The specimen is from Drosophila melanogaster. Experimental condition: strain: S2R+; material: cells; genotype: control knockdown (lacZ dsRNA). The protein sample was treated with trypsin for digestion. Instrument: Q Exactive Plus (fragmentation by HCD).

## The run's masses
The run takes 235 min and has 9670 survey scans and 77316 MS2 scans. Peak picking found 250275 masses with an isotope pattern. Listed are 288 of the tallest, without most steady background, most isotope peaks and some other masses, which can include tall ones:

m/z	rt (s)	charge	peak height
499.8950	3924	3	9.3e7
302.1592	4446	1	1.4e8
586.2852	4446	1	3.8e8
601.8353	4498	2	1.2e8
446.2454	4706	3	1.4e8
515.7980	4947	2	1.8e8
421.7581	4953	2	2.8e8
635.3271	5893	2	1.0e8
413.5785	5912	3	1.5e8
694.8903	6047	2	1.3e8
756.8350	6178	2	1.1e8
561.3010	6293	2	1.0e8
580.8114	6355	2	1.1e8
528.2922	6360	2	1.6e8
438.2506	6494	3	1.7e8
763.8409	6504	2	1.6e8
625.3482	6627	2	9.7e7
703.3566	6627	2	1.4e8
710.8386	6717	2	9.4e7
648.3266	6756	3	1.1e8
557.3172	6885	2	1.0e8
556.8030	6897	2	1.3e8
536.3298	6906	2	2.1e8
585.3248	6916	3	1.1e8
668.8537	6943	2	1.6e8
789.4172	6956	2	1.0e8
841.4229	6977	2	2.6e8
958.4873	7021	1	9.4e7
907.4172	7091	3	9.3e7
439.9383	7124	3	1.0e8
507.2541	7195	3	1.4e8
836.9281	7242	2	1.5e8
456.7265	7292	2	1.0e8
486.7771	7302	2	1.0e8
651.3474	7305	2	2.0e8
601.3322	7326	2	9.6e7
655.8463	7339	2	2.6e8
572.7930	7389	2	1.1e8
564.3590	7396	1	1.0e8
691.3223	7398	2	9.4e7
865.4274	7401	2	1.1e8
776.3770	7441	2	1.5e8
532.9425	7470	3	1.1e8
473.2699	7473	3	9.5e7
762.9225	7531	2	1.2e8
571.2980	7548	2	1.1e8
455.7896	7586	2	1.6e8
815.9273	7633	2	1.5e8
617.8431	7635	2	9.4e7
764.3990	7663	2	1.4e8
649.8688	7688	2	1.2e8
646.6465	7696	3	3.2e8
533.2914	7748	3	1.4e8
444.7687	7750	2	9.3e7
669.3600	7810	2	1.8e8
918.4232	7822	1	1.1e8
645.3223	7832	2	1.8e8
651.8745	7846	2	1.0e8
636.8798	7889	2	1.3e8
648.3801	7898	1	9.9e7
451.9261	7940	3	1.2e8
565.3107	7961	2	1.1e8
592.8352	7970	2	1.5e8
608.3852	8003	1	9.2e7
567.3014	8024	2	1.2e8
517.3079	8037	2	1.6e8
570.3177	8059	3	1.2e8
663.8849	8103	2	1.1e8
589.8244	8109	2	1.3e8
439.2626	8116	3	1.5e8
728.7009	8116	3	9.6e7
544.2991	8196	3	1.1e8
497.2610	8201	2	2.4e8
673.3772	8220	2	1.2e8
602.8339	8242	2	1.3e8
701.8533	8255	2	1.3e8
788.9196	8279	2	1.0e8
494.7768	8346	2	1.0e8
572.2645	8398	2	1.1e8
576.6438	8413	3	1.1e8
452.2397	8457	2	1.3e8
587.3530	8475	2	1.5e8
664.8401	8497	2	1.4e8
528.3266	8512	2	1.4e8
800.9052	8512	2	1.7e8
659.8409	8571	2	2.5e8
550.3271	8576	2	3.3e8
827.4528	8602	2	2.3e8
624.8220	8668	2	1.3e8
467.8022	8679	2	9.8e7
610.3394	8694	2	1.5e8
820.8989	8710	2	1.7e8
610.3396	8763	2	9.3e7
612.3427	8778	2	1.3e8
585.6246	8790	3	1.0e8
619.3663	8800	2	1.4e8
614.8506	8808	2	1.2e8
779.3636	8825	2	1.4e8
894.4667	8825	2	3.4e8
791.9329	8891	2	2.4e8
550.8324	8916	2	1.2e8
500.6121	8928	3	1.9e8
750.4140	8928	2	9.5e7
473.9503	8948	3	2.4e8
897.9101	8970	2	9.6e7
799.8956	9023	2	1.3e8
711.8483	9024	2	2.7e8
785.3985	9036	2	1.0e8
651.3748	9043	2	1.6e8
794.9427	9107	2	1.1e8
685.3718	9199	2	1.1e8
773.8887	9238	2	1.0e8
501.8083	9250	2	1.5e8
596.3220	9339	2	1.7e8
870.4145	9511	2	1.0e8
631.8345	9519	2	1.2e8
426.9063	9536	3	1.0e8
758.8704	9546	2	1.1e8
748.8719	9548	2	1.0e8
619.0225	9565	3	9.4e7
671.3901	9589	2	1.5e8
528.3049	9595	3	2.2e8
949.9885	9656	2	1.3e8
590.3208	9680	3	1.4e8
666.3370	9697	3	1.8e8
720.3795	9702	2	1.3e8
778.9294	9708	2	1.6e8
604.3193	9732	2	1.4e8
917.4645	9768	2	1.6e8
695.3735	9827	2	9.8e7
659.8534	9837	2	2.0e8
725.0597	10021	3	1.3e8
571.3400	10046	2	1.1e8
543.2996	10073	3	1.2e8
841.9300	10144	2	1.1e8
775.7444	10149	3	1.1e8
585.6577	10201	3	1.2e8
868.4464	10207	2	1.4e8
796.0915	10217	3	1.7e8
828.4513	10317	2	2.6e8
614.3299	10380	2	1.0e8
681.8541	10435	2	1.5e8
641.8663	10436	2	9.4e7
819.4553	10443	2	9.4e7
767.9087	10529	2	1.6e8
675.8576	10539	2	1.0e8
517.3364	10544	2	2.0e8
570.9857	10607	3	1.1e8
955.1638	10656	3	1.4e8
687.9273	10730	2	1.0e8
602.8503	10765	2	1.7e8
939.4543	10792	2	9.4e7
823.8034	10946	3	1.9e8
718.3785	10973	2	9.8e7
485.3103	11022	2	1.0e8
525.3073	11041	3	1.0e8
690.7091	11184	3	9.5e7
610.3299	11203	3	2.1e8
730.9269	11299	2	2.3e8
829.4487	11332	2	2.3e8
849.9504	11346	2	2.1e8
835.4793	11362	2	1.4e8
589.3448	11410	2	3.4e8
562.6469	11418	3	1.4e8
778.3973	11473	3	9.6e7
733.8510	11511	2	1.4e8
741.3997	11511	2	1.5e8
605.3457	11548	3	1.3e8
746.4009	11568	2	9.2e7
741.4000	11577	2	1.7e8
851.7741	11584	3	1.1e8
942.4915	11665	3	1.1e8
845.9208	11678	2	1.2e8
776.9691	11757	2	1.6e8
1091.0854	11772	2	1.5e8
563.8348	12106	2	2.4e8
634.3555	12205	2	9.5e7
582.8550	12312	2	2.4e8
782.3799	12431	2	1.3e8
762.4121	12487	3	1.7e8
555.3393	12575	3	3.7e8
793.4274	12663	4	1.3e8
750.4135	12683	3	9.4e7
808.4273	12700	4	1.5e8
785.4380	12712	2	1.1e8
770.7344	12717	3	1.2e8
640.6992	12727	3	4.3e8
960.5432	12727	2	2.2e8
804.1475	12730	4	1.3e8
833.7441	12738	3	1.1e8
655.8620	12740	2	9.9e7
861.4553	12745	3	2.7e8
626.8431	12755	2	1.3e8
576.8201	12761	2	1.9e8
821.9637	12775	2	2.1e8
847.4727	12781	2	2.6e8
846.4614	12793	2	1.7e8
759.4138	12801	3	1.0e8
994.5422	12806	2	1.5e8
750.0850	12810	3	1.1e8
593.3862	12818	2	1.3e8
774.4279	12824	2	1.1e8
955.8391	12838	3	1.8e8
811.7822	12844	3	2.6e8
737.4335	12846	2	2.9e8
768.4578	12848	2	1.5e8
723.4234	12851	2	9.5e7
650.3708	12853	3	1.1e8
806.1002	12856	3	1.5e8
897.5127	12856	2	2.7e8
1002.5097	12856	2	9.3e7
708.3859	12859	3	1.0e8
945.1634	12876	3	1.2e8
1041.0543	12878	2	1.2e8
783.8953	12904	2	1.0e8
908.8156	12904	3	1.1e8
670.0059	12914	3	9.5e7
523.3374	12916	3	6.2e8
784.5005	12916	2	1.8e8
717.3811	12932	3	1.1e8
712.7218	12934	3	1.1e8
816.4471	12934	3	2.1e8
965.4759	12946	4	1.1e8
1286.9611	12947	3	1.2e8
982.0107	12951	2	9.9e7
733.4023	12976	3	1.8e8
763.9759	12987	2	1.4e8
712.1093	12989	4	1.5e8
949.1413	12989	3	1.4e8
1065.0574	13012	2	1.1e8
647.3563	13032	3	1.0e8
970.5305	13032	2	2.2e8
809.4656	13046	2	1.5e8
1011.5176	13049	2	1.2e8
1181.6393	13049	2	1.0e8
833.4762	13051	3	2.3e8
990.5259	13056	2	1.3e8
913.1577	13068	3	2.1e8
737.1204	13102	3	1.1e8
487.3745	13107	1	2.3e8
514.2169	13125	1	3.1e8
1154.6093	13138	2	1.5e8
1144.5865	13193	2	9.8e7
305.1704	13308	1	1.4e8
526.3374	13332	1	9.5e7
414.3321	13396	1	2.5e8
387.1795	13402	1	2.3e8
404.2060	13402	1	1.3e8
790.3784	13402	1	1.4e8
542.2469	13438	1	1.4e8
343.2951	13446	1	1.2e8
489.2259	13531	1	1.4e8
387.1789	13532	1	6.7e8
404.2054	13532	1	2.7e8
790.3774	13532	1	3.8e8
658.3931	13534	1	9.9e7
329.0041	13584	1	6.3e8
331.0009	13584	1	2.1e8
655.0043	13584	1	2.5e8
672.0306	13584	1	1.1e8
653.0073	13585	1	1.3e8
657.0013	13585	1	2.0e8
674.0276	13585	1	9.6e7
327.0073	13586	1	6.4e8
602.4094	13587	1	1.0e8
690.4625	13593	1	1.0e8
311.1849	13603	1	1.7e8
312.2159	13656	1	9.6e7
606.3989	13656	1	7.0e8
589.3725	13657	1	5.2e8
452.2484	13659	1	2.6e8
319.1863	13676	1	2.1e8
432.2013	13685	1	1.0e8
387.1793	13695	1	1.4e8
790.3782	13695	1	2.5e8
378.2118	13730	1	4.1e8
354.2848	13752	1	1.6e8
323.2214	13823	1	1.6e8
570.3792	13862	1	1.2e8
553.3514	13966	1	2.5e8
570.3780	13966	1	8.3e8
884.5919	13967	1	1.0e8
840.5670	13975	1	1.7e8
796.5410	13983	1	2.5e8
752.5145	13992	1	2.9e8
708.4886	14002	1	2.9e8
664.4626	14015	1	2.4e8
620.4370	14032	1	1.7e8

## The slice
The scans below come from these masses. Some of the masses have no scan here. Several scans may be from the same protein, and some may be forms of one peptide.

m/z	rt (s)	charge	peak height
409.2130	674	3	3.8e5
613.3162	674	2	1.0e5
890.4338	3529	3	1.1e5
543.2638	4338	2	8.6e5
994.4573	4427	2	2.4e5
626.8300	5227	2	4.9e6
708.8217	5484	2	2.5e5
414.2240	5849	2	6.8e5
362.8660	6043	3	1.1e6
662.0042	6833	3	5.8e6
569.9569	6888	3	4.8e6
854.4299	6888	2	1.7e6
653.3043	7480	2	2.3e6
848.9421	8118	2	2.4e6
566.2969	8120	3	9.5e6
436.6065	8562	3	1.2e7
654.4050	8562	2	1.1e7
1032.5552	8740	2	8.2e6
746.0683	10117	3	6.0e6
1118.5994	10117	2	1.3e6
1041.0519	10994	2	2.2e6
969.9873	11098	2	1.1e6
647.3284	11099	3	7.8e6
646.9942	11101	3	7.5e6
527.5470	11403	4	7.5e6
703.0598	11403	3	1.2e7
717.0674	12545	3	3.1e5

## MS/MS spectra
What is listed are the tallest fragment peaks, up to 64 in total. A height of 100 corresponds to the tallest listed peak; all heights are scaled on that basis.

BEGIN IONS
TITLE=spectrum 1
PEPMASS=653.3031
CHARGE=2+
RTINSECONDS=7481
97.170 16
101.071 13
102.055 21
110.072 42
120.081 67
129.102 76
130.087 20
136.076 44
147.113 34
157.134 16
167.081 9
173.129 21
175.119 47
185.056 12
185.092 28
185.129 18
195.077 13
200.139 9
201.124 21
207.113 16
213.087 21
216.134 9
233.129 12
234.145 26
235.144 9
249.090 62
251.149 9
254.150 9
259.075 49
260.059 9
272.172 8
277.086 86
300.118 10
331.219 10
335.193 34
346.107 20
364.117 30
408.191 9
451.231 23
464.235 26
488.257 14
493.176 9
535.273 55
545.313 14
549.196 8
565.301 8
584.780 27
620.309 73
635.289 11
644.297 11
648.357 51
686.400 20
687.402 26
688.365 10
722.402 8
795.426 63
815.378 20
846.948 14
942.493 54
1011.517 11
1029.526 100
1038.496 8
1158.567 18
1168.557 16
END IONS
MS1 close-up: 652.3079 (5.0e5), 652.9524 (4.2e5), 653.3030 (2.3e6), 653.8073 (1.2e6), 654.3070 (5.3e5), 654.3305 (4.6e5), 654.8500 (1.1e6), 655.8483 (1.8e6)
Fragment assignments: y1 (147.113), y2 (234.145), y3 (335.193), y4 (464.235), y5 (535.273), y6 (648.357), y7 (795.426), y8 (942.493), y9 (1029.526), y10 (1158.567), b2 (277.086), b3 (364.117), y1-H2O (129.102), y1-NH3 (130.087), y2-H2O (216.134), y9-H2O (1011.517), b2-CH4SO (213.087), b2-H2O (259.075), b3-CH4SO (300.118), b3-H2O (346.107), b4-H2O (493.176), a2 (249.090), precursor-H2O^2 (644.297), internal-LA-CO (157.134), internal-LA (185.129), immonium E (102.055), immonium F (120.081)
Peptide candidates: {"M[+15.9949]ESFFLAETSK": "99%"}

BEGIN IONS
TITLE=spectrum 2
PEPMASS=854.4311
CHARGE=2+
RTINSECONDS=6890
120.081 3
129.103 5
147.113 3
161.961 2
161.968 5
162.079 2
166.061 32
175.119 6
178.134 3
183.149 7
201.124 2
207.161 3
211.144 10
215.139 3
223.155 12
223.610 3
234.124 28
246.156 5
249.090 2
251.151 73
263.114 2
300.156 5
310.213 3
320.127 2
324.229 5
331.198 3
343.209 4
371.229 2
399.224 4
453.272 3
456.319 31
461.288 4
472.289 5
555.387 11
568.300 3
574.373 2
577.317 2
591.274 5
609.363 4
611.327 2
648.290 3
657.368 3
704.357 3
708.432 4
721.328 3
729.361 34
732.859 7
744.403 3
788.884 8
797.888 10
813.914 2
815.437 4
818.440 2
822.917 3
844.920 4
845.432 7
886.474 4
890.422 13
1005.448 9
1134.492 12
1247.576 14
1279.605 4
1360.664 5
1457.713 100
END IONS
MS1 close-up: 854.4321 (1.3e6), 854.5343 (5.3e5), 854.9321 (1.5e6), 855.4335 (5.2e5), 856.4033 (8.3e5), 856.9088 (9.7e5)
Fragment assignments: y1 (175.119), y2 (246.156), y5 (591.274), y6 (704.357), y8 (890.422), y9 (1005.448), y10 (1134.492), y11 (1247.576), y12 (1360.664), y13 (1457.713), y13^2 (729.361), y14^2 (797.888), b2 (251.151), b4 (461.288), b5 (574.373), b7 (818.440), y14-H2O^2 (788.884), a2 (223.155), precursor-H2O^2 (845.432), internal-PL-CO (183.149), internal-LS (201.124), internal-PL (211.144), internal-GEL (300.156), internal-PLL (324.229), internal-PLLE (453.272), internal-PLLED (568.300)
Peptide candidates: {"IHPLLEDGELSEEAR": "99%"}

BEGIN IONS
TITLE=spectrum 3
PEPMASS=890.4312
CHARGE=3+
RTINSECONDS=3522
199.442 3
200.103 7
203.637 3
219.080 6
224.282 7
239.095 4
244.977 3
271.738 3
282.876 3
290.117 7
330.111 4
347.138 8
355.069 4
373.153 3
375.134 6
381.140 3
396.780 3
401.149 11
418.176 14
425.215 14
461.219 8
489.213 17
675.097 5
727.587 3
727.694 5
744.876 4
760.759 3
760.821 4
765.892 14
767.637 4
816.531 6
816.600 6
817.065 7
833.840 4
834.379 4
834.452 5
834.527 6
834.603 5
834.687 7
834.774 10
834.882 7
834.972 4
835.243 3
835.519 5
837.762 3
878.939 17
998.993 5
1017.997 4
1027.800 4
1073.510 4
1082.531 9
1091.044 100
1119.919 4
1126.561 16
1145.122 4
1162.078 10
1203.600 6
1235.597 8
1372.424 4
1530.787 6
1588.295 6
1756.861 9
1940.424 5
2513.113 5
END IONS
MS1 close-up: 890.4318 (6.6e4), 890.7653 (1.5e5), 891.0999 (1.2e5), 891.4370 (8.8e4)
Fragment assignments: y13 (1530.787), y13^2 (765.892), y15 (1756.861), y15^2 (878.939), y19^2 (1091.044), y20^2 (1126.561), y21^2 (1162.078), y22^2 (1235.597), b2 (200.103), b3 (347.138), b4 (418.176), b5 (489.213), y19-NH3^2 (1082.531), y22-CH4SO^2 (1203.600), b3-NH3 (330.111), b4-NH3 (401.149), b5-CH4SO (425.215), a5 (461.219), internal-M[+15.9949]A (219.080), internal-M[+15.9949]AA (290.117)
Peptide candidates: {"AQM[+15.9949]AAPAQQPEPSQEEKQSTQIQK": "90%"}

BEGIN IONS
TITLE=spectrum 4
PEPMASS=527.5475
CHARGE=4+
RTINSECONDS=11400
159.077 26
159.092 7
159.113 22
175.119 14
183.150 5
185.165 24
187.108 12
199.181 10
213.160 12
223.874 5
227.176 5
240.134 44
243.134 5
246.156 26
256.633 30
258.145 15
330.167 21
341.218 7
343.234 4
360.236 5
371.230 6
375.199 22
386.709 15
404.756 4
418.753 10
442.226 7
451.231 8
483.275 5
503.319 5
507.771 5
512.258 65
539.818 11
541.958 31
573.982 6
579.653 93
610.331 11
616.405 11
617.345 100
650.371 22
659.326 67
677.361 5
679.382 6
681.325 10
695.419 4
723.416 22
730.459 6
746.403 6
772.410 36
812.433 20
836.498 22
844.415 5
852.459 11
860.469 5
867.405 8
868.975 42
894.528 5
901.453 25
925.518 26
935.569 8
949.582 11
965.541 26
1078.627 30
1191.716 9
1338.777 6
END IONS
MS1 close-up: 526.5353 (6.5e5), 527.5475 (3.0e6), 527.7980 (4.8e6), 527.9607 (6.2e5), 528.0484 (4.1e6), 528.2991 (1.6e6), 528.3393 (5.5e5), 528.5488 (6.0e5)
Fragment assignments: y1 (175.119), y2 (246.156), y3 (375.199), y4 (512.258), y4^2 (256.633), y5 (659.326), y5^2 (330.167), y6 (772.410), y6^2 (386.709), y7 (901.453), y7^2 (451.231), y8^2 (507.771), y11^2 (677.361), y13^2 (812.433), y13^3 (541.958), y14^2 (868.975), y14^3 (579.653), y15^2 (925.518), y15^3 (617.345), y16^3 (650.371), y17^3 (679.382), b2 (159.077), b3 (258.145), b4 (371.230), y7-H2O^2 (442.226), y12-H2O^2 (746.403), y14-NH3^2 (860.469), b3-H2O (240.134), a4 (343.234), internal-SV-CO (159.113), internal-VL-CO (185.165), internal-SV (187.108), internal-LL-CO (199.181), internal-VL (213.160), internal-LL (227.176), internal-EL (243.134), internal-LLN (341.218)
Peptide candidates: {"ASVLLNRPELLELFHEAR": "99%"}

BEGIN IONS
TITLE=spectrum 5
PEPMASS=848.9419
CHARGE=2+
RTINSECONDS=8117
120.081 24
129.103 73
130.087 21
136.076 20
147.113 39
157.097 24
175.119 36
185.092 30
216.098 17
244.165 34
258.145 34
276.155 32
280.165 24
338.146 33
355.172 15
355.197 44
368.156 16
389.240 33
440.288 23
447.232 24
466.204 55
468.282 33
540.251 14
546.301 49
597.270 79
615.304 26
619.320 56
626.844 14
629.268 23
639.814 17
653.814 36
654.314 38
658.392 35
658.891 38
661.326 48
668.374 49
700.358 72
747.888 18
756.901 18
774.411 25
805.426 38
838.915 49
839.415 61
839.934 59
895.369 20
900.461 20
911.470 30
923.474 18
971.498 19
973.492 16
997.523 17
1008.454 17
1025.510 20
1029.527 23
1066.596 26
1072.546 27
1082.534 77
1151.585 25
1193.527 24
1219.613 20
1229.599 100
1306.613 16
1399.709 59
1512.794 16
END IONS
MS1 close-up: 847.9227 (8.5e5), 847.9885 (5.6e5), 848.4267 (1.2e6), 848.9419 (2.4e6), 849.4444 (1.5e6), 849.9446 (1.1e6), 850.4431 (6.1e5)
Fragment assignments: y1 (175.119), y4 (447.232), y5 (546.301), y6 (661.326), y7 (774.411), y8 (911.470), y9 (1025.510), y10 (1082.534), y11 (1229.599), y11^2 (615.304), y13 (1399.709), y13^2 (700.358), y14 (1512.794), y14^2 (756.901), y15^2 (805.426), b2 (185.092), b4 (355.197), b5 (468.282), b9 (923.474), b11 (1151.585), y14-H2O^2 (747.888), b3-H2O (280.165), a2 (157.097), a5 (440.288), precursor-H2O^2 (839.934), internal-QS (216.098), immonium F (120.081)
Peptide candidates: {"SPIGLFGNHIDVQSGR": "99%"}

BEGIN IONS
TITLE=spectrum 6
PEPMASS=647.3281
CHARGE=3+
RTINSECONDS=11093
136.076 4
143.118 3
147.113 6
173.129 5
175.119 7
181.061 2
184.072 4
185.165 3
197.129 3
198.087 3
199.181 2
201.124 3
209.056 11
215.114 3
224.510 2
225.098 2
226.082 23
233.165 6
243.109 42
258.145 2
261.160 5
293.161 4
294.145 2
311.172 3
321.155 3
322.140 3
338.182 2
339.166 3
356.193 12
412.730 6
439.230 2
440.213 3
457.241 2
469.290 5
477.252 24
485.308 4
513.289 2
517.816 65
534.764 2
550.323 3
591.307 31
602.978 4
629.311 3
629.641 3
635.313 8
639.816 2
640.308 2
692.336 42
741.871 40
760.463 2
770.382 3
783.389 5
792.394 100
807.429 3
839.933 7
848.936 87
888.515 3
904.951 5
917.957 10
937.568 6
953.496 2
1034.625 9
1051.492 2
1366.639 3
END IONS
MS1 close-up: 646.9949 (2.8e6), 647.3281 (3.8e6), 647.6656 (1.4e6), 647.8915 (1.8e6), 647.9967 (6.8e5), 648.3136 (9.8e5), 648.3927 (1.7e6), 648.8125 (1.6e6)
Fragment assignments: y1 (175.119), y6^2 (412.730), y7 (953.496), y7^2 (477.252), y8^2 (534.764), y9^2 (591.307), y11^2 (692.336), y12^2 (741.871), y13^2 (792.394), y14^2 (848.936), b2 (243.109), b3 (356.193), b4 (457.241), y4-NH3 (513.289), y6-NH3 (807.429), y8-NH3 (1051.492), y10-H2O^2 (639.816), y10-NH3^2 (640.308), y11-NH3 (1366.639), y13-H2O^2 (783.389), y14-H2O^2 (839.933), b2-H2O (225.098), b2-NH3 (226.082), b3-H2O (338.182), b3-NH3 (339.166), b4-H2O (439.230), b4-NH3 (440.213), a2 (215.114), internal-TV-CO (173.129), internal-TV (201.124)
Peptide candidates: {"NQLTVSDLDEFFAQRR selected as M+1": "99%"}

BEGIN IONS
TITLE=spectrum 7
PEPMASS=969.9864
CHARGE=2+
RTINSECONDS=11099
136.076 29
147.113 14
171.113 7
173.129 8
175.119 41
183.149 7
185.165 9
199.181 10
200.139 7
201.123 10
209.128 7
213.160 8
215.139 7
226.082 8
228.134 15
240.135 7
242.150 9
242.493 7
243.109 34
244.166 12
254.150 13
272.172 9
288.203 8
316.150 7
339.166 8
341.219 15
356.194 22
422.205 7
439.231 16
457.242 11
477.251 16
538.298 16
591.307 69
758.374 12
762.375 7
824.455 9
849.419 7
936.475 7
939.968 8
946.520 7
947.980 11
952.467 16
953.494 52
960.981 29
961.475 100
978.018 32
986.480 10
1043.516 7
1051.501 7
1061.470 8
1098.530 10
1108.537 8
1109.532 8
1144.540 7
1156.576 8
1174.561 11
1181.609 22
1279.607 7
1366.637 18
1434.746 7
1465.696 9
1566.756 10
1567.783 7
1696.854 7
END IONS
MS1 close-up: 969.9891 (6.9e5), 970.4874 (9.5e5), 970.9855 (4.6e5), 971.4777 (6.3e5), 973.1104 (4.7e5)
Fragment assignments: y1 (175.119), y6 (824.455), y7 (953.494), y9 (1181.609), y9^2 (591.307), y14 (1696.854), b2 (243.109), b3 (356.194), b4 (457.242), b7 (758.374), b9 (986.480), y7-NH3 (936.475), y8-NH3 (1051.501), y10-NH3 (1279.607), y11-NH3 (1366.637), y12-NH3 (1465.696), y13-NH3 (1566.756), b2-NH3 (226.082), b3-NH3 (339.166), b4-H2O (439.231), b5-H2O (538.298), precursor-H2O^2 (960.981), precursor-NH3^2 (961.475), internal-TV-CO (173.129), internal-TV (201.123), internal-LT (215.139), internal-QL (242.150), internal-SDL (316.150)
Peptide candidates: {"NQLTVSDLDEFFAQRR": "90%"}

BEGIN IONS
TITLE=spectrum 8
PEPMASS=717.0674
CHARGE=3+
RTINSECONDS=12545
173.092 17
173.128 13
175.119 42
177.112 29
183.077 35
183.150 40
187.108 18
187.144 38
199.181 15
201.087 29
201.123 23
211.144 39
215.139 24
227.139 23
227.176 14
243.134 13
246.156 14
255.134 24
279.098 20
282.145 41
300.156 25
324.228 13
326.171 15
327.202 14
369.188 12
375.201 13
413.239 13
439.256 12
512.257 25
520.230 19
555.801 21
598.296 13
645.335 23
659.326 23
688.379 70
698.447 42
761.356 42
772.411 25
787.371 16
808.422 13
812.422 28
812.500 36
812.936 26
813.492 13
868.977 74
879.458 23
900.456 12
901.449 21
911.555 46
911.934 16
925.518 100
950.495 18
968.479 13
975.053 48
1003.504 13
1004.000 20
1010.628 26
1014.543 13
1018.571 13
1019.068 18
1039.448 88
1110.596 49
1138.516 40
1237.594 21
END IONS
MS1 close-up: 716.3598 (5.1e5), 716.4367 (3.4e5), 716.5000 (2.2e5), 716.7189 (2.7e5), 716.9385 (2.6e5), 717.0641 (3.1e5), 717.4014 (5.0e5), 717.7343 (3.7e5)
Against scan 4, this peptide measures about 42.02 Da heavier. Recurring here: scan 4's y2, y3, y4, y5, y6, y7, y14^2 and y15^2. Moved by the same mass: scan 4's b4 to 413.239.
Fragment assignments: y1 (175.119), y2 (246.156), y3 (375.201), y4 (512.257), y5 (659.326), y6 (772.411), y7 (901.449), y8 (1014.543), y14^2 (868.977), y15^2 (925.518), y16^2 (975.053), y17^2 (1018.571), b2 (201.087), b3 (300.156), b4 (413.239), y9-NH3 (1110.596), y9-NH3^2 (555.801), b2-H2O (183.077), b3-H2O (282.145), a2 (173.092), y17^2 13C (1019.068)
Peptide candidates: {"[+42.0106]-ASVLLNRPELLELFHEAR": "85%", "anything else": "15%"}

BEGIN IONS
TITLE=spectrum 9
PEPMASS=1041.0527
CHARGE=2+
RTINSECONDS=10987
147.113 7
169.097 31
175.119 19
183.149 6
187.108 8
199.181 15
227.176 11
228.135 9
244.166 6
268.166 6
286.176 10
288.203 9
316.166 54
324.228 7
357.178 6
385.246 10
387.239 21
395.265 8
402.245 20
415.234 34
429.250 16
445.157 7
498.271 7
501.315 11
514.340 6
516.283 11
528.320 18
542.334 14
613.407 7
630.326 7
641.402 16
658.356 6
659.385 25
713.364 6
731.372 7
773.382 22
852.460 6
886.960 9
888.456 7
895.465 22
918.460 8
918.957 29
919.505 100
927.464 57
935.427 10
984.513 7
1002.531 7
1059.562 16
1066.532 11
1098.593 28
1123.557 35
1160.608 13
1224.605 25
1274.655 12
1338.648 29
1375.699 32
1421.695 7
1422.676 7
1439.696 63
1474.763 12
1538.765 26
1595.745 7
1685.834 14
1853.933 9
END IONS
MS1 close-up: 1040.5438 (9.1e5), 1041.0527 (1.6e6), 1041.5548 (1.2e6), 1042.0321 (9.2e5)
Fragment assignments: y1 (175.119), y2 (288.203), y3 (402.245), y4 (501.315), y6 (659.385), y8 (919.505), y9 (1066.532), y10 (1123.557), y11 (1224.605), y12 (1338.648), y13 (1439.696), y14 (1538.765), y15 (1685.834), y17 (1853.933), y17^2 (927.464), b2 (227.176), b3 (324.228), b4 (395.265), b5 (542.334), b6 (641.402), y9-CH4SO (1002.531), y10-CH4SO (1059.562), y11-CH4SO (1160.608), y12-CH4SO (1274.655), y13-CH4SO (1375.699), y13-NH3 (1422.676), y14-CH4SO (1474.763), y17-CH4SO^2 (895.465), y17-H2O^2 (918.460), y17-NH3^2 (918.957), a2 (199.181), a5 (514.340), a6 (613.407), internal-PA (169.097), internal-NL (228.135), internal-PAF (316.166), internal-PAFV (415.234), internal-LPAF (429.250), internal-PAFVT (516.283), internal-PAFVTN (630.326)
Peptide candidates: {"LLPAFVTNTGM[+15.9949]PYGTVNLR selected as M+1": "99%"}

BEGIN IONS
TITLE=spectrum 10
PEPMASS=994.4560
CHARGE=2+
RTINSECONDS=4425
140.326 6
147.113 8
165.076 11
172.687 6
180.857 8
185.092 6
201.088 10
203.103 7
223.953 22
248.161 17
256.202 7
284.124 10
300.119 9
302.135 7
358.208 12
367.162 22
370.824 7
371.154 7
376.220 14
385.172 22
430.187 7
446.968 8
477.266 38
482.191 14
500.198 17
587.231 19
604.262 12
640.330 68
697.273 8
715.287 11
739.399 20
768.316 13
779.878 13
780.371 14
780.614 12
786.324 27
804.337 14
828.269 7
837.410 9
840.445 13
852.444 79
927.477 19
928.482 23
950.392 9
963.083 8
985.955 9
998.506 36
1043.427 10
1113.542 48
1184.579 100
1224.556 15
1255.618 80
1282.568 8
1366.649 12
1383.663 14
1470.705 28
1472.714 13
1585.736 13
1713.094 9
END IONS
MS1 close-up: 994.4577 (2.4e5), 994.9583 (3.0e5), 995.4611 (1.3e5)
Fragment assignments: y1 (147.113), y2 (248.161), y3 (376.220), y4 (477.266), y5 (640.330), y6 (739.399), y7 (840.445), y8 (927.477), y9 (998.506), y10 (1113.542), y11 (1184.579), y12 (1255.618), y13 (1383.663), y14 (1470.705), y15 (1585.736), b2 (201.088), b3 (302.135), b8 (804.337), y3-H2O (358.208), y13-NH3 (1366.649), b3-H2O (284.124), b4-H2O (385.172), b5-H2O (500.198), b6-H2O (587.231), b7-H2O (715.287), b8-H2O (786.324), b11-H2O (1043.427), internal-TT-H2O (185.092), internal-TT (203.103)
Peptide candidates: {"EATTDSQAADASTVYTQTK": "99%"}

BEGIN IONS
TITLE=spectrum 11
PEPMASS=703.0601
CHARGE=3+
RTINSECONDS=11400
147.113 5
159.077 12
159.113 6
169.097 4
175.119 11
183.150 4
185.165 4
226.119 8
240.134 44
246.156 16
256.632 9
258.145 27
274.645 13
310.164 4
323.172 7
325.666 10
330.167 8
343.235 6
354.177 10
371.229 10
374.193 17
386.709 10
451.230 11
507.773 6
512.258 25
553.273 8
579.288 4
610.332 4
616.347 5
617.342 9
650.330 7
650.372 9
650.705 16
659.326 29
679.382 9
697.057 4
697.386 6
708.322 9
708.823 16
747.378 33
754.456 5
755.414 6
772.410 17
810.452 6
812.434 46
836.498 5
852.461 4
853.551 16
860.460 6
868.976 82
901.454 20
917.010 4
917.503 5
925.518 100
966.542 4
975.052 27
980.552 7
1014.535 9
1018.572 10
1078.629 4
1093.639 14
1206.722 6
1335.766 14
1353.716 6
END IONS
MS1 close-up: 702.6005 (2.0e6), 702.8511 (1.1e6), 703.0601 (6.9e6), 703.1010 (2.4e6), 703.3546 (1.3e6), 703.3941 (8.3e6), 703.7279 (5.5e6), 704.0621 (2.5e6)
Same neutral mass as scan 4, in a different charge state and at about the same time. Shared peaks include scan 4's y7, y7^2, y8^2, y13^2, y14^2, y15^2, y16^3 and y17^3.
Fragment assignments: y1 (175.119), y2 (246.156), y4 (512.258), y4^2 (256.632), y5 (659.326), y5^2 (330.167), y6 (772.410), y6^2 (386.709), y7 (901.454), y7^2 (451.230), y8 (1014.535), y8^2 (507.773), y11 (1353.716), y12^2 (755.414), y13^2 (812.434), y14^2 (868.976), y15^2 (925.518), y16^2 (975.052), y16^3 (650.372), y17^2 (1018.572), y17^3 (679.382), b2 (159.077), b3 (258.145), b4 (371.229), b7 (754.456), b9 (980.552), b10 (1093.639), b11 (1206.722), b12 (1335.766), y14-NH3^2 (860.460), y15-NH3^2 (917.010), y16-NH3^2 (966.542), b3-H2O (240.134), a4 (343.235), precursor-H2O^3 (697.057), precursor-NH3^3 (697.386), y16^3 13C (650.705)
Peptide candidates: {"ASVLLNRPELLELFHEAR": "99%"}

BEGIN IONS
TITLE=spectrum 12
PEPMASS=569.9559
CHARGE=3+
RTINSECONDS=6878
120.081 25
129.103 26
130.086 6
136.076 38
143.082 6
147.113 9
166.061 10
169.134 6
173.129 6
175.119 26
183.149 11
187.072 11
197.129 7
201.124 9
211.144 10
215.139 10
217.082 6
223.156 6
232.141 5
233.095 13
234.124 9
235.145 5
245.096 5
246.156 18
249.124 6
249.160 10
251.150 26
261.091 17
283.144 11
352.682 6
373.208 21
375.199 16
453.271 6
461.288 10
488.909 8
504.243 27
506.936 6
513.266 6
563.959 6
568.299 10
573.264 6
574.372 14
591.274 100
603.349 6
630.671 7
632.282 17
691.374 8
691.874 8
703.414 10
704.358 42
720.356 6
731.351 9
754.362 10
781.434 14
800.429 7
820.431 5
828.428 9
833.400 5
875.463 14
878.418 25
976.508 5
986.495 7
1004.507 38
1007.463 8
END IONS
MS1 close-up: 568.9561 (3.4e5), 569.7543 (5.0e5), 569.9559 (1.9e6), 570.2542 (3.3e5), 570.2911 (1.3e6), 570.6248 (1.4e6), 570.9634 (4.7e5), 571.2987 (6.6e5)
The same neutral mass as scan 2, in a different charge state and at about the same time. Recurring here: scan 2's b2, b4, b5, y1, y2, y5 and y6.
Fragment assignments: y1 (175.119), y2 (246.156), y3 (375.199), y4 (504.243), y5 (591.274), y6 (704.358), y6^2 (352.682), y7 (833.400), b2 (251.150), b4 (461.288), b5 (574.372), b6 (703.414), b8 (875.463), b9 (1004.507), y5-H2O (573.264), y13-H2O^2 (720.356), b7-H2O (800.429), b9-H2O (986.495), a2 (223.156), a9 (976.508), precursor-H2O^3 (563.959), internal-LS-CO (173.129), internal-PL-CO (183.149), internal-GE (187.072), internal-LS (201.124), internal-PL (211.144), internal-SE (217.082), internal-PLLE (453.271), internal-PLLED (568.299)
Peptide candidates: {"IHPLLEDGELSEEAR": "99%"}

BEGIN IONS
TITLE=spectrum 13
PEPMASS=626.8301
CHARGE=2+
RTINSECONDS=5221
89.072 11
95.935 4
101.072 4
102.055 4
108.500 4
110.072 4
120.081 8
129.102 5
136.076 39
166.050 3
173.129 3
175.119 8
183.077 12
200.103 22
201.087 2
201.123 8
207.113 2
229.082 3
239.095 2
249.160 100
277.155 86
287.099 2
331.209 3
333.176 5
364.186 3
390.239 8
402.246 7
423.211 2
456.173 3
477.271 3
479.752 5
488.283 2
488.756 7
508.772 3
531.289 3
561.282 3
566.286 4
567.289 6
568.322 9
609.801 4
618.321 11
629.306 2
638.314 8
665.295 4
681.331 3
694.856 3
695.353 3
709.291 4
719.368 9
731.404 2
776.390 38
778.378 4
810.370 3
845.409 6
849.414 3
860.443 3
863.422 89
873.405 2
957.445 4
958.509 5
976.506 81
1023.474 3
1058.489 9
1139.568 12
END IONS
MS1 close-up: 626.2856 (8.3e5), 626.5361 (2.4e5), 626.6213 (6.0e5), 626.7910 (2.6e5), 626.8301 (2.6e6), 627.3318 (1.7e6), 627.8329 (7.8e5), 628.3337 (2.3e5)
Fragment assignments: y1 (175.119), y3 (331.209), y4 (402.246), y5 (531.289), y6 (618.321), y7 (719.368), y8 (776.390), y9 (863.422), y10 (976.506), y10^2 (488.756), y11 (1139.568), b2 (277.155), b3 (390.239), b4 (477.271), y9-H2O (845.409), y9-H2O^2 (423.211), y10-H2O^2 (479.752), y11-H2O^2 (561.282), a2 (249.160), internal-LS-CO (173.129), internal-EA-H2O (183.077), internal-EA (201.087), internal-LS (201.123), internal-YLS (364.186), immonium E (102.055), immonium Y (136.076)
Peptide candidates: {"IYLSGTSEAGVR": "99%"}

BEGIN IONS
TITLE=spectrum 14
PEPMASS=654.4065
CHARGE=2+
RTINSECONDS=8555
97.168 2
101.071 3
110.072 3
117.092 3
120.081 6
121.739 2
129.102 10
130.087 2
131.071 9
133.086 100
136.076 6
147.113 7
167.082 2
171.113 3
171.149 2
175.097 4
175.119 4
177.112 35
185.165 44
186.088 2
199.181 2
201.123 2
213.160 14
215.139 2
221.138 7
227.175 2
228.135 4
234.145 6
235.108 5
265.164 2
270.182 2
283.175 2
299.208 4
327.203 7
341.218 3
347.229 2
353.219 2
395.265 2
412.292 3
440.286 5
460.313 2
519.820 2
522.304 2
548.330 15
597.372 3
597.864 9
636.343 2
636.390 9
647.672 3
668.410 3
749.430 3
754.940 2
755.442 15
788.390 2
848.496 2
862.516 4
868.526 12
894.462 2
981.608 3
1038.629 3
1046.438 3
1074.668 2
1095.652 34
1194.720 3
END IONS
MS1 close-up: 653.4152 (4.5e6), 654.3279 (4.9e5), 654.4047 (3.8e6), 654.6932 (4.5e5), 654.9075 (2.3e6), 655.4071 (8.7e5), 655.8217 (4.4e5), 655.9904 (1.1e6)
Fragment assignments: y1 (147.113), y2 (234.145), y3 (347.229), y4 (460.313), y5 (597.372), y6 (668.410), y7 (755.442), y8 (868.526), y9 (981.608), y10 (1038.629), y10^2 (519.820), y11 (1095.652), y11^2 (548.330), y12 (1194.720), y12^2 (597.864), b2 (213.160), b3 (270.182), b4 (327.203), b5 (440.286), b9 (848.496), b11 (1074.668), y1-H2O (129.102), y1-NH3 (130.087), a2 (185.165), a4 (299.208), a5 (412.292), internal-GL (171.113), internal-LL-CO (199.181), internal-LS (201.123), internal-LL (227.175), internal-GGL (228.135), internal-GGLL (341.218), immonium H (110.072)
Peptide candidates: {"IVGGLLSAHLLSK": "99%"}

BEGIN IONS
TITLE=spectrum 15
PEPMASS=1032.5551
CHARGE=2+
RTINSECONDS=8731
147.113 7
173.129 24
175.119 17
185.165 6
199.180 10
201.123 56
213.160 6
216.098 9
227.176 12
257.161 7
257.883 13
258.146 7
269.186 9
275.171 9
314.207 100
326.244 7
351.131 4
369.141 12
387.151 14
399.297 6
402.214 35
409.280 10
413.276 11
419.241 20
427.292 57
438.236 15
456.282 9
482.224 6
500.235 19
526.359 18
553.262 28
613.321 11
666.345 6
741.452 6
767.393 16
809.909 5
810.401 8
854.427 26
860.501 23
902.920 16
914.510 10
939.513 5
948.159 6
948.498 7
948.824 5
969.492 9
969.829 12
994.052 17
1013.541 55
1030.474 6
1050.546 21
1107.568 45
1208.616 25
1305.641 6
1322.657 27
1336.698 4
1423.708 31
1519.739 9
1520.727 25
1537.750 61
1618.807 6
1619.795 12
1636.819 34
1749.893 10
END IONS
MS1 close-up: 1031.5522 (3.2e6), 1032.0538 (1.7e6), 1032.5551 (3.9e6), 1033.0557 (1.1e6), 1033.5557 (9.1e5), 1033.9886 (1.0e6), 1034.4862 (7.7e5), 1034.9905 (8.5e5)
Fragment assignments: y1 (175.119), y9 (1050.546), y10 (1107.568), y11 (1208.616), y12 (1322.657), y13 (1423.708), b2 (227.176), y12-NH3 (1305.641), a2 (199.180)
Peptide candidates: {"LLPAFVTNTGMPYGTVNLR": "90%"}

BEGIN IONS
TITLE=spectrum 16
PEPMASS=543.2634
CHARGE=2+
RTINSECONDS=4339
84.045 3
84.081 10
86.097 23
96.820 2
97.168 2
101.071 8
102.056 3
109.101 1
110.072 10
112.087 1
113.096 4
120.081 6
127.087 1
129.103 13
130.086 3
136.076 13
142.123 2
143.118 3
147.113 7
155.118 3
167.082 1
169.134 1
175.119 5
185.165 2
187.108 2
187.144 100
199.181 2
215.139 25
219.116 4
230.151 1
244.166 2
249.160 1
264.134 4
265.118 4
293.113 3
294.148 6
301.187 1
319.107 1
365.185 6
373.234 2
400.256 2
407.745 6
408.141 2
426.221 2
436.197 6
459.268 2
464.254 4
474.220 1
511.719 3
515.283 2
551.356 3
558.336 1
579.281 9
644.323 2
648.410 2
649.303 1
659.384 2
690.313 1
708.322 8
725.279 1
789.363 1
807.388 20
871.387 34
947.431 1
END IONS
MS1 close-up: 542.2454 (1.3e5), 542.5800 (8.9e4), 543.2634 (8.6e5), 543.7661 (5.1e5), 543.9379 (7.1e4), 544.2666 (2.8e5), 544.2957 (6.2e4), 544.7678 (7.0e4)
Fragment assignments: y1 (147.113), y2 (294.148), y3 (365.185), y4 (464.254), y5 (579.281), y6 (708.322), y7 (871.387), y7^2 (436.197), b2 (215.139), y1-H2O (129.103), y1-NH3 (130.086), y2-CH4SO (230.151), y3-CH4SO (301.187), y4-CH4SO (400.256), y5-CH4SO (515.283), y6-CH4SO (644.323), y6-H2O (690.313), y7-CH4SO (807.388), a2 (187.144), internal-YE-CO (265.118), internal-YE (293.113), internal-YED (408.141), immonium E-H2O (84.045), immonium K-NH3 (84.081), immonium L/I (86.097), immonium E (102.056), immonium Y (136.076)
Peptide candidates: {"TIYEDVAM[+15.9949]K": "99%"}

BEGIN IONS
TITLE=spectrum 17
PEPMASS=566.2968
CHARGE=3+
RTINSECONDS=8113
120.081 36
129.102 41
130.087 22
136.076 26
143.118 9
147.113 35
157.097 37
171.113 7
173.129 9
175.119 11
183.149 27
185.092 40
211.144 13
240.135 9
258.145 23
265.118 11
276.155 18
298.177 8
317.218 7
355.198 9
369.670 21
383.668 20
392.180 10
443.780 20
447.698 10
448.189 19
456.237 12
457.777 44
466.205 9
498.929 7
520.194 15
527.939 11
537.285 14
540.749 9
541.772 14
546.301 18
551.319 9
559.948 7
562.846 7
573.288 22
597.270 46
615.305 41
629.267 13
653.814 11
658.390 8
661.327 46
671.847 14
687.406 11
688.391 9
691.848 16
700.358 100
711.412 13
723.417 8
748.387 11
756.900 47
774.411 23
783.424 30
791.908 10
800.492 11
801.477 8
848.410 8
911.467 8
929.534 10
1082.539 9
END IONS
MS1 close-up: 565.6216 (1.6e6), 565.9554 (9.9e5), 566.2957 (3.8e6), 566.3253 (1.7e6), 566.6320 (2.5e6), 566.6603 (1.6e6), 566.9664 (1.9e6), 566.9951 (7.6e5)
Same neutral mass as scan 5, at another charge and at about the same time. Shared peaks include scan 5's y5, y6, y7, y8, y10, y11^2, y13^2 and y14^2.
Fragment assignments: y1 (175.119), y5 (546.301), y6 (661.327), y7 (774.411), y8 (911.467), y8^2 (456.237), y10 (1082.539), y10^2 (541.772), y11^2 (615.305), y12^2 (671.847), y13^2 (700.358), y14^2 (756.900), y15^3 (537.285), b2 (185.092), b3 (298.177), b4 (355.198), y13-NH3^2 (691.848), y14-NH3^2 (748.387), a2 (157.097), internal-IG-CO (143.118), internal-IG (171.113), internal-PI-CO (183.149), internal-PI (211.144), immonium F (120.081)
Peptide candidates: {"SPIGLFGNHIDVQSGR": "99%"}

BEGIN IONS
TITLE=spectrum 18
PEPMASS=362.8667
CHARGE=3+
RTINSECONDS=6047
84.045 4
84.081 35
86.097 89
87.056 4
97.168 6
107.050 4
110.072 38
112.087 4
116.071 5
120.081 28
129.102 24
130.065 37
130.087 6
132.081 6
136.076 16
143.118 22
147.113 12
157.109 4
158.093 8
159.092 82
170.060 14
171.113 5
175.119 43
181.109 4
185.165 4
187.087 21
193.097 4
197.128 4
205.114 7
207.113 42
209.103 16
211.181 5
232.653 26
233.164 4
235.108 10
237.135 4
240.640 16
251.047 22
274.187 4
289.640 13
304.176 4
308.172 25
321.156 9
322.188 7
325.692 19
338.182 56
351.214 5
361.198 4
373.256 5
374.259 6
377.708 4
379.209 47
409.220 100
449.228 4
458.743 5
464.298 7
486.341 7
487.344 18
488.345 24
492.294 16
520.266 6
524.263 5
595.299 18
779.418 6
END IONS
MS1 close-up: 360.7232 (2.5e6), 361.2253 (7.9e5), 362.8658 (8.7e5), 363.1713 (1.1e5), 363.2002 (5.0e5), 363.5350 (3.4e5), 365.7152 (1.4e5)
Fragment assignments: y1 (175.119), y2 (338.182), y3 (409.220), y3^2 (205.114), y4 (595.299), y6 (779.418), y7^2 (458.743), b2 (171.113), b3 (308.172), b4 (379.209), b5 (492.294), y1-H2O (157.109), y1-NH3 (158.093), y2-NH3 (321.156), y4-NH3^2 (289.640), b4-H2O (361.198), a2 (143.118), a4 (351.214), a5 (464.298), internal-HA-CO (181.109), internal-AY-CO (207.113), internal-HA (209.103), internal-AY (235.108), internal-VH (237.135), internal-HAL (322.188), immonium L/I (86.097), immonium H (110.072), immonium R-NH3 (112.087), immonium Y (136.076), immonium W (159.092)
Peptide candidates: {"AVHALWAYR": "99%"}

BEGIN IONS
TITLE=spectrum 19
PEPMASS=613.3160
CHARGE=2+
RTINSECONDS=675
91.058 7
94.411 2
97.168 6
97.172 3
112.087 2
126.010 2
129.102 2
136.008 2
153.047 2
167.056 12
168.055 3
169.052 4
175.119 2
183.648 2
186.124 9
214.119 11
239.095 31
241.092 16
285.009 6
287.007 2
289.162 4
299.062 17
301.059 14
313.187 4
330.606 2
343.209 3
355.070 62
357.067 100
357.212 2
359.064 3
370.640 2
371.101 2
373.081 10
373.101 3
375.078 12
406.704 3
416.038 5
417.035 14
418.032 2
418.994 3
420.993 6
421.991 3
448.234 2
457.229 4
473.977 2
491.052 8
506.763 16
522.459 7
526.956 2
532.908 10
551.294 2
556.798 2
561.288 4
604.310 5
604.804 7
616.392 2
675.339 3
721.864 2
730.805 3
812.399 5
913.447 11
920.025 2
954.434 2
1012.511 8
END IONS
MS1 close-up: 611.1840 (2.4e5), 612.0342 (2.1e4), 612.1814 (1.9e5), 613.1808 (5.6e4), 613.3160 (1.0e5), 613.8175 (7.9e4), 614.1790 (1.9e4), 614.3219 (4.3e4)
Fragment assignments: y1 (175.119), y2 (289.162), y5 (675.339), y6 (812.399), y6^2 (406.704), y7 (913.447), y7^2 (457.229), y8 (1012.511), y8^2 (506.763), b2 (214.119), b3 (313.187), b5 (551.294), a2 (186.124), precursor-H2O^2 (604.310), precursor-NH3^2 (604.804), immonium R-NH3 (112.087)
Peptide candidates: {"NVVTHEKENR": "99%"}

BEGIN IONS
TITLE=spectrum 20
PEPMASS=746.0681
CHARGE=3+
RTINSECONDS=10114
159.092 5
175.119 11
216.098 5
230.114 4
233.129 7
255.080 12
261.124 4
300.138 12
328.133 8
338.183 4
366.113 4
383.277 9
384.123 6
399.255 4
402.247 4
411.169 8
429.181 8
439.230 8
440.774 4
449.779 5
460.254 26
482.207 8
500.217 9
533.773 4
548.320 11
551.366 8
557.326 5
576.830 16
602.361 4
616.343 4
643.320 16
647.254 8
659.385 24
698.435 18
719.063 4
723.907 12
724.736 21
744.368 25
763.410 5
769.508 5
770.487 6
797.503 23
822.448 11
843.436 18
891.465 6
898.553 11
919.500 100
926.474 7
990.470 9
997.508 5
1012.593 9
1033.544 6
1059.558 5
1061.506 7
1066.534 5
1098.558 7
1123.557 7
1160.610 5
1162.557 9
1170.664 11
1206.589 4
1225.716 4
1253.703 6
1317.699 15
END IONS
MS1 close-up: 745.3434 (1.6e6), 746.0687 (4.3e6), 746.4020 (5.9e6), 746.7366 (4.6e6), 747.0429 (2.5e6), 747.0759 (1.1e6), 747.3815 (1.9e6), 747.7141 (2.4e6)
Fragment assignments: y1 (175.119), y3 (402.247), y5 (602.361), y6 (659.385), y7 (822.448), y8 (919.500), y8^2 (460.254), y9 (1066.534), y9^2 (533.773), y10 (1123.557), b3 (383.277), b5 (551.366), b6 (698.435), b7 (797.503), b7^2 (399.255), b8 (898.553), b8^2 (449.779), b9 (1012.593), b10^2 (557.326), b11 (1170.664), b12 (1317.699), y10-CH4SO (1059.558), y11-CH4SO (1160.610), y11-H2O (1206.589), b8-H2O^2 (440.774), b10-H2O^2 (548.320), b11-H2O^2 (576.830), b12-CH4SO (1253.703), a7 (769.508), precursor-CH4SO^3 (724.736), internal-TN (216.098), internal-PY-CO (233.129), internal-PY (261.124)
Peptide candidates: {"RLLPAFVTNTGM[+15.9949]PYGTVNLR": "99%"}

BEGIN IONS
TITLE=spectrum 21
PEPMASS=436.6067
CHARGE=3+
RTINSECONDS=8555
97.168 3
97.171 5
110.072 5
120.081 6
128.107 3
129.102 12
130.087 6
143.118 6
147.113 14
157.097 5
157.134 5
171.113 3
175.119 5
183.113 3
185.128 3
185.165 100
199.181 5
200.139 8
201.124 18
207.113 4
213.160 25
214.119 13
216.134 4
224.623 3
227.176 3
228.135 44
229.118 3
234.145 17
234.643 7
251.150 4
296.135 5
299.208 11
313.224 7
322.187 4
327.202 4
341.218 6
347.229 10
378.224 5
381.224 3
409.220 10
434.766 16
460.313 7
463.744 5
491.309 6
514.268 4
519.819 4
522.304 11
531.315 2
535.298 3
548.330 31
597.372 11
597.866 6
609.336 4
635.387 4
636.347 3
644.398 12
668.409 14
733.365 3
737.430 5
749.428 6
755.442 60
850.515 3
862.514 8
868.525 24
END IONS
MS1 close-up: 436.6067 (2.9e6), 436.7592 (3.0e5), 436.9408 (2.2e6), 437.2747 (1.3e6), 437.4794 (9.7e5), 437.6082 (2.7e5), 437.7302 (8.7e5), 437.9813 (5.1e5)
Same neutral mass as scan 14, in a different charge state and at about the same time. Recurring here: scan 14's y4, y5, y6, y7, y8, y10^2, y11^2 and y12^2.
Fragment assignments: y1 (147.113), y2 (234.145), y3 (347.229), y4 (460.313), y5 (597.372), y6 (668.409), y7 (755.442), y7^2 (378.224), y8 (868.525), y8^2 (434.766), y9^2 (491.309), y10^2 (519.819), y11^2 (548.330), y12^2 (597.866), b2 (213.160), b4 (327.202), y1-H2O (129.102), y1-NH3 (130.087), y2-H2O (216.134), y7-H2O (737.430), y8-H2O (850.515), a2 (185.165), a4 (299.208), internal-GL-CO (143.118), internal-VG (157.097), internal-GL (171.113), internal-LS-H2O (183.113), internal-LL-CO (199.181), internal-LS (201.124), internal-VGG (214.119), internal-LL (227.176), internal-GGL (228.135), internal-HL (251.150), internal-SAH (296.135), internal-AHL (322.187), internal-GGLL (341.218), internal-LSAH (409.220), immonium H (110.072)
Peptide candidates: {"IVGGLLSAHLLSK": "99%"}

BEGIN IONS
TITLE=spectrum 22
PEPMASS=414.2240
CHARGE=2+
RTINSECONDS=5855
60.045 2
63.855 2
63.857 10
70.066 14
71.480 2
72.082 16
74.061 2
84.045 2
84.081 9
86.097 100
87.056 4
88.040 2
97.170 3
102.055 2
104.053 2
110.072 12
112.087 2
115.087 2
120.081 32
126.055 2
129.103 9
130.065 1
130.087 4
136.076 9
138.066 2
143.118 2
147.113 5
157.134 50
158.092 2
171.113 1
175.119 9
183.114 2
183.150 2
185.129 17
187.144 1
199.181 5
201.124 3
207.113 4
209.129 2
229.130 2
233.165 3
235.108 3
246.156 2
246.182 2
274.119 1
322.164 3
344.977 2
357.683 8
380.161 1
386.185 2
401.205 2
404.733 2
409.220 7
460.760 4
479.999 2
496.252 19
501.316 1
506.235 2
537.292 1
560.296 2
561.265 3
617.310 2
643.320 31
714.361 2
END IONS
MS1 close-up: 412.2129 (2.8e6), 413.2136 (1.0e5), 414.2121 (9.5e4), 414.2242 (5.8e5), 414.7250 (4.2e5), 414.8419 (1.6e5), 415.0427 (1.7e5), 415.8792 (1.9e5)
Fragment assignments: y1 (175.119), y2 (246.156), y3 (409.220), y4 (496.252), y5 (643.320), y5^2 (322.164), b2 (185.129), y1-NH3 (158.092), y2-NH3 (229.130), a2 (157.134), internal-FS-CO (207.113), internal-FS (235.108), immonium S (60.045), immonium L/I (86.097), immonium R-NH3 (112.087), immonium F (120.081), immonium Y (136.076)
Peptide candidates: {"ALFSYAR": "95%"}

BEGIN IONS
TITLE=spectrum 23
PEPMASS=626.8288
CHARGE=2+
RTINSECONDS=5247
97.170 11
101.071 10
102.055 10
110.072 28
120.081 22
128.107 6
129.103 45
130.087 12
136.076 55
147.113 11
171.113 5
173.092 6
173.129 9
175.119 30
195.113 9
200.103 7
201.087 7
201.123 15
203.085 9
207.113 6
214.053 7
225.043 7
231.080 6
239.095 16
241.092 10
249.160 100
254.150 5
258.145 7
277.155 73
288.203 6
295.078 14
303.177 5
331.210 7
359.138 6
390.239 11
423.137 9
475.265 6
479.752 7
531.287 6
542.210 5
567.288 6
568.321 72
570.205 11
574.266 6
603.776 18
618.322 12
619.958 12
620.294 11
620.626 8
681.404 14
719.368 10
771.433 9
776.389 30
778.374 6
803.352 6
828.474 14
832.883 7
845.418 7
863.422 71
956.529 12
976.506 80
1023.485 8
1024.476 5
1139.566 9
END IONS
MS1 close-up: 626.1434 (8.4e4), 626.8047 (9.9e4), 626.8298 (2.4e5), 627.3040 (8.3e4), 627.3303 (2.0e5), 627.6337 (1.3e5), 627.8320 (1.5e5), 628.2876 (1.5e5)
The same precursor as scan 13 and at about the same time. Recurring here: that scan's y3, y5, y6, y7, y8, y9, y10 and y11.
Fragment assignments: y1 (175.119), y3 (331.210), y5 (531.287), y6 (618.322), y7 (719.368), y8 (776.389), y9 (863.422), y10 (976.506), y11 (1139.566), b2 (277.155), b3 (390.239), y9-H2O (845.418), y10-H2O^2 (479.752), a2 (249.160), internal-EA-CO (173.092), internal-LS-CO (173.129), internal-EA (201.087), internal-LS (201.123), internal-LSG (258.145), immonium E (102.055), immonium Y (136.076)
Peptide candidates: {"IYLSGTSEAGVR": "99%"}

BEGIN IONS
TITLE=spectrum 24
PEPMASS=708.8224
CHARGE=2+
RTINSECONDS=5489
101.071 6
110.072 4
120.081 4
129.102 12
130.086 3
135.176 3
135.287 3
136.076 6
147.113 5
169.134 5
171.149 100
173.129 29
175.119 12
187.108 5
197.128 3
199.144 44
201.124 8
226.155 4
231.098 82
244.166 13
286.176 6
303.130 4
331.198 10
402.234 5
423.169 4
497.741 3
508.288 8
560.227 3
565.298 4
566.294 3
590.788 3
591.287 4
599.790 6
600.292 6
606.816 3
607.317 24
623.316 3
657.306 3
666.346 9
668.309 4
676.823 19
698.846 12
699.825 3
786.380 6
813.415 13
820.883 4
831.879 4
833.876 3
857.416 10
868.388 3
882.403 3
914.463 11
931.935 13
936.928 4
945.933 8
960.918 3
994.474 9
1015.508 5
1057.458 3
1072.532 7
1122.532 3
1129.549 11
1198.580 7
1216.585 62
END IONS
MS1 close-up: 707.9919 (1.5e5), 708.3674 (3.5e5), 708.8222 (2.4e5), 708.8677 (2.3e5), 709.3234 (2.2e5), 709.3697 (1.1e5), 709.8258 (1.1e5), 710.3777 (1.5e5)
Fragment assignments: y1 (175.119), y4 (508.288), y5 (623.316), y6 (786.380), y7 (857.416), y8 (994.474), y8^2 (497.741), y9 (1122.532), b3 (423.169), b4 (560.227), precursor-CH4SO^2 (676.823), immonium Q (101.071), immonium H (110.072), immonium F (120.081), immonium Y (136.076)
Peptide candidates: {"M[+15.9949]FQHAYDGYLR": "90%"}
Probably co-isolated: VVSGGTTFTYASPK (2+, m/z 707.87): y1 (147.113), b2 (199.144), y2 (244.166), b3 (286.176), y3 (331.198), y4 (402.234), y5 (565.298), y6 (666.346), y7 (813.415), y8 (914.463), y9 (1015.508), y10 (1072.532), y11 (1129.549), y12 (1216.585)

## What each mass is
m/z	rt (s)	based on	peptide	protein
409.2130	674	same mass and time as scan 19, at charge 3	NVVTHEKENR	Edem1
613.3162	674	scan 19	NVVTHEKENR	Edem1
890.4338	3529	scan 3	AQM[+15.9949]AAPAQQPEPSQEEKQSTQIQK	Edem1
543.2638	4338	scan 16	TIYEDVAM[+15.9949]K	Edem1
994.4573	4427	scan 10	EATTDSQAADASTVYTQTK	Edem1
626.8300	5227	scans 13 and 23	IYLSGTSEAGVR	Edem1
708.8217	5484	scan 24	M[+15.9949]FQHAYDGYLR	Edem1
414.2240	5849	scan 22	ALFSYAR	Edem1
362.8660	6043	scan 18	AVHALWAYR	Edem1
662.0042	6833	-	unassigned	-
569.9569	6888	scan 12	IHPLLEDGELSEEAR	Edem1
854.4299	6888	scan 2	IHPLLEDGELSEEAR	Edem1
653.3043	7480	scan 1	M[+15.9949]ESFFLAETSK	Edem1
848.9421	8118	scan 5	SPIGLFGNHIDVQSGR	Edem1
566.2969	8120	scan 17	SPIGLFGNHIDVQSGR	Edem1
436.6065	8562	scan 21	IVGGLLSAHLLSK	Edem1
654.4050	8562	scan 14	IVGGLLSAHLLSK	Edem1
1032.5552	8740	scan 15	LLPAFVTNTGMPYGTVNLR	Edem1
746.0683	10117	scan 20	RLLPAFVTNTGM[+15.9949]PYGTVNLR	Edem1
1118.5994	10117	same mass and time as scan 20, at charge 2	RLLPAFVTNTGM[+15.9949]PYGTVNLR	Edem1
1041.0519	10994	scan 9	LLPAFVTNTGM[+15.9949]PYGTVNLR selected as M+1	Edem1
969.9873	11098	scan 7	NQLTVSDLDEFFAQRR	Edem1
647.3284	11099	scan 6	NQLTVSDLDEFFAQRR selected as M+1	Edem1
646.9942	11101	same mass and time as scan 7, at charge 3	NQLTVSDLDEFFAQRR	Edem1
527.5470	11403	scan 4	ASVLLNRPELLELFHEAR	Edem1
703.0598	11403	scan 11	ASVLLNRPELLELFHEAR	Edem1
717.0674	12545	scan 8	[+42.0106]-ASVLLNRPELLELFHEAR	Edem1

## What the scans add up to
- Scans 1, 2, 3, 4, 5, 6, 7, 8, 9, 10, 11, 12, 13, 14, 15, 16, 17, 18, 19, 20, 21, 22, 23 and 24: 16 peptides of alpha-1,2-Mannosidase (Edem1, M9PG98). These scans cover residues 48-58, 128-140, 166-185, 218-251, 273-290, 421-441, 612-627, 783-809, 820-826 and 856-898 of its 1004 residues.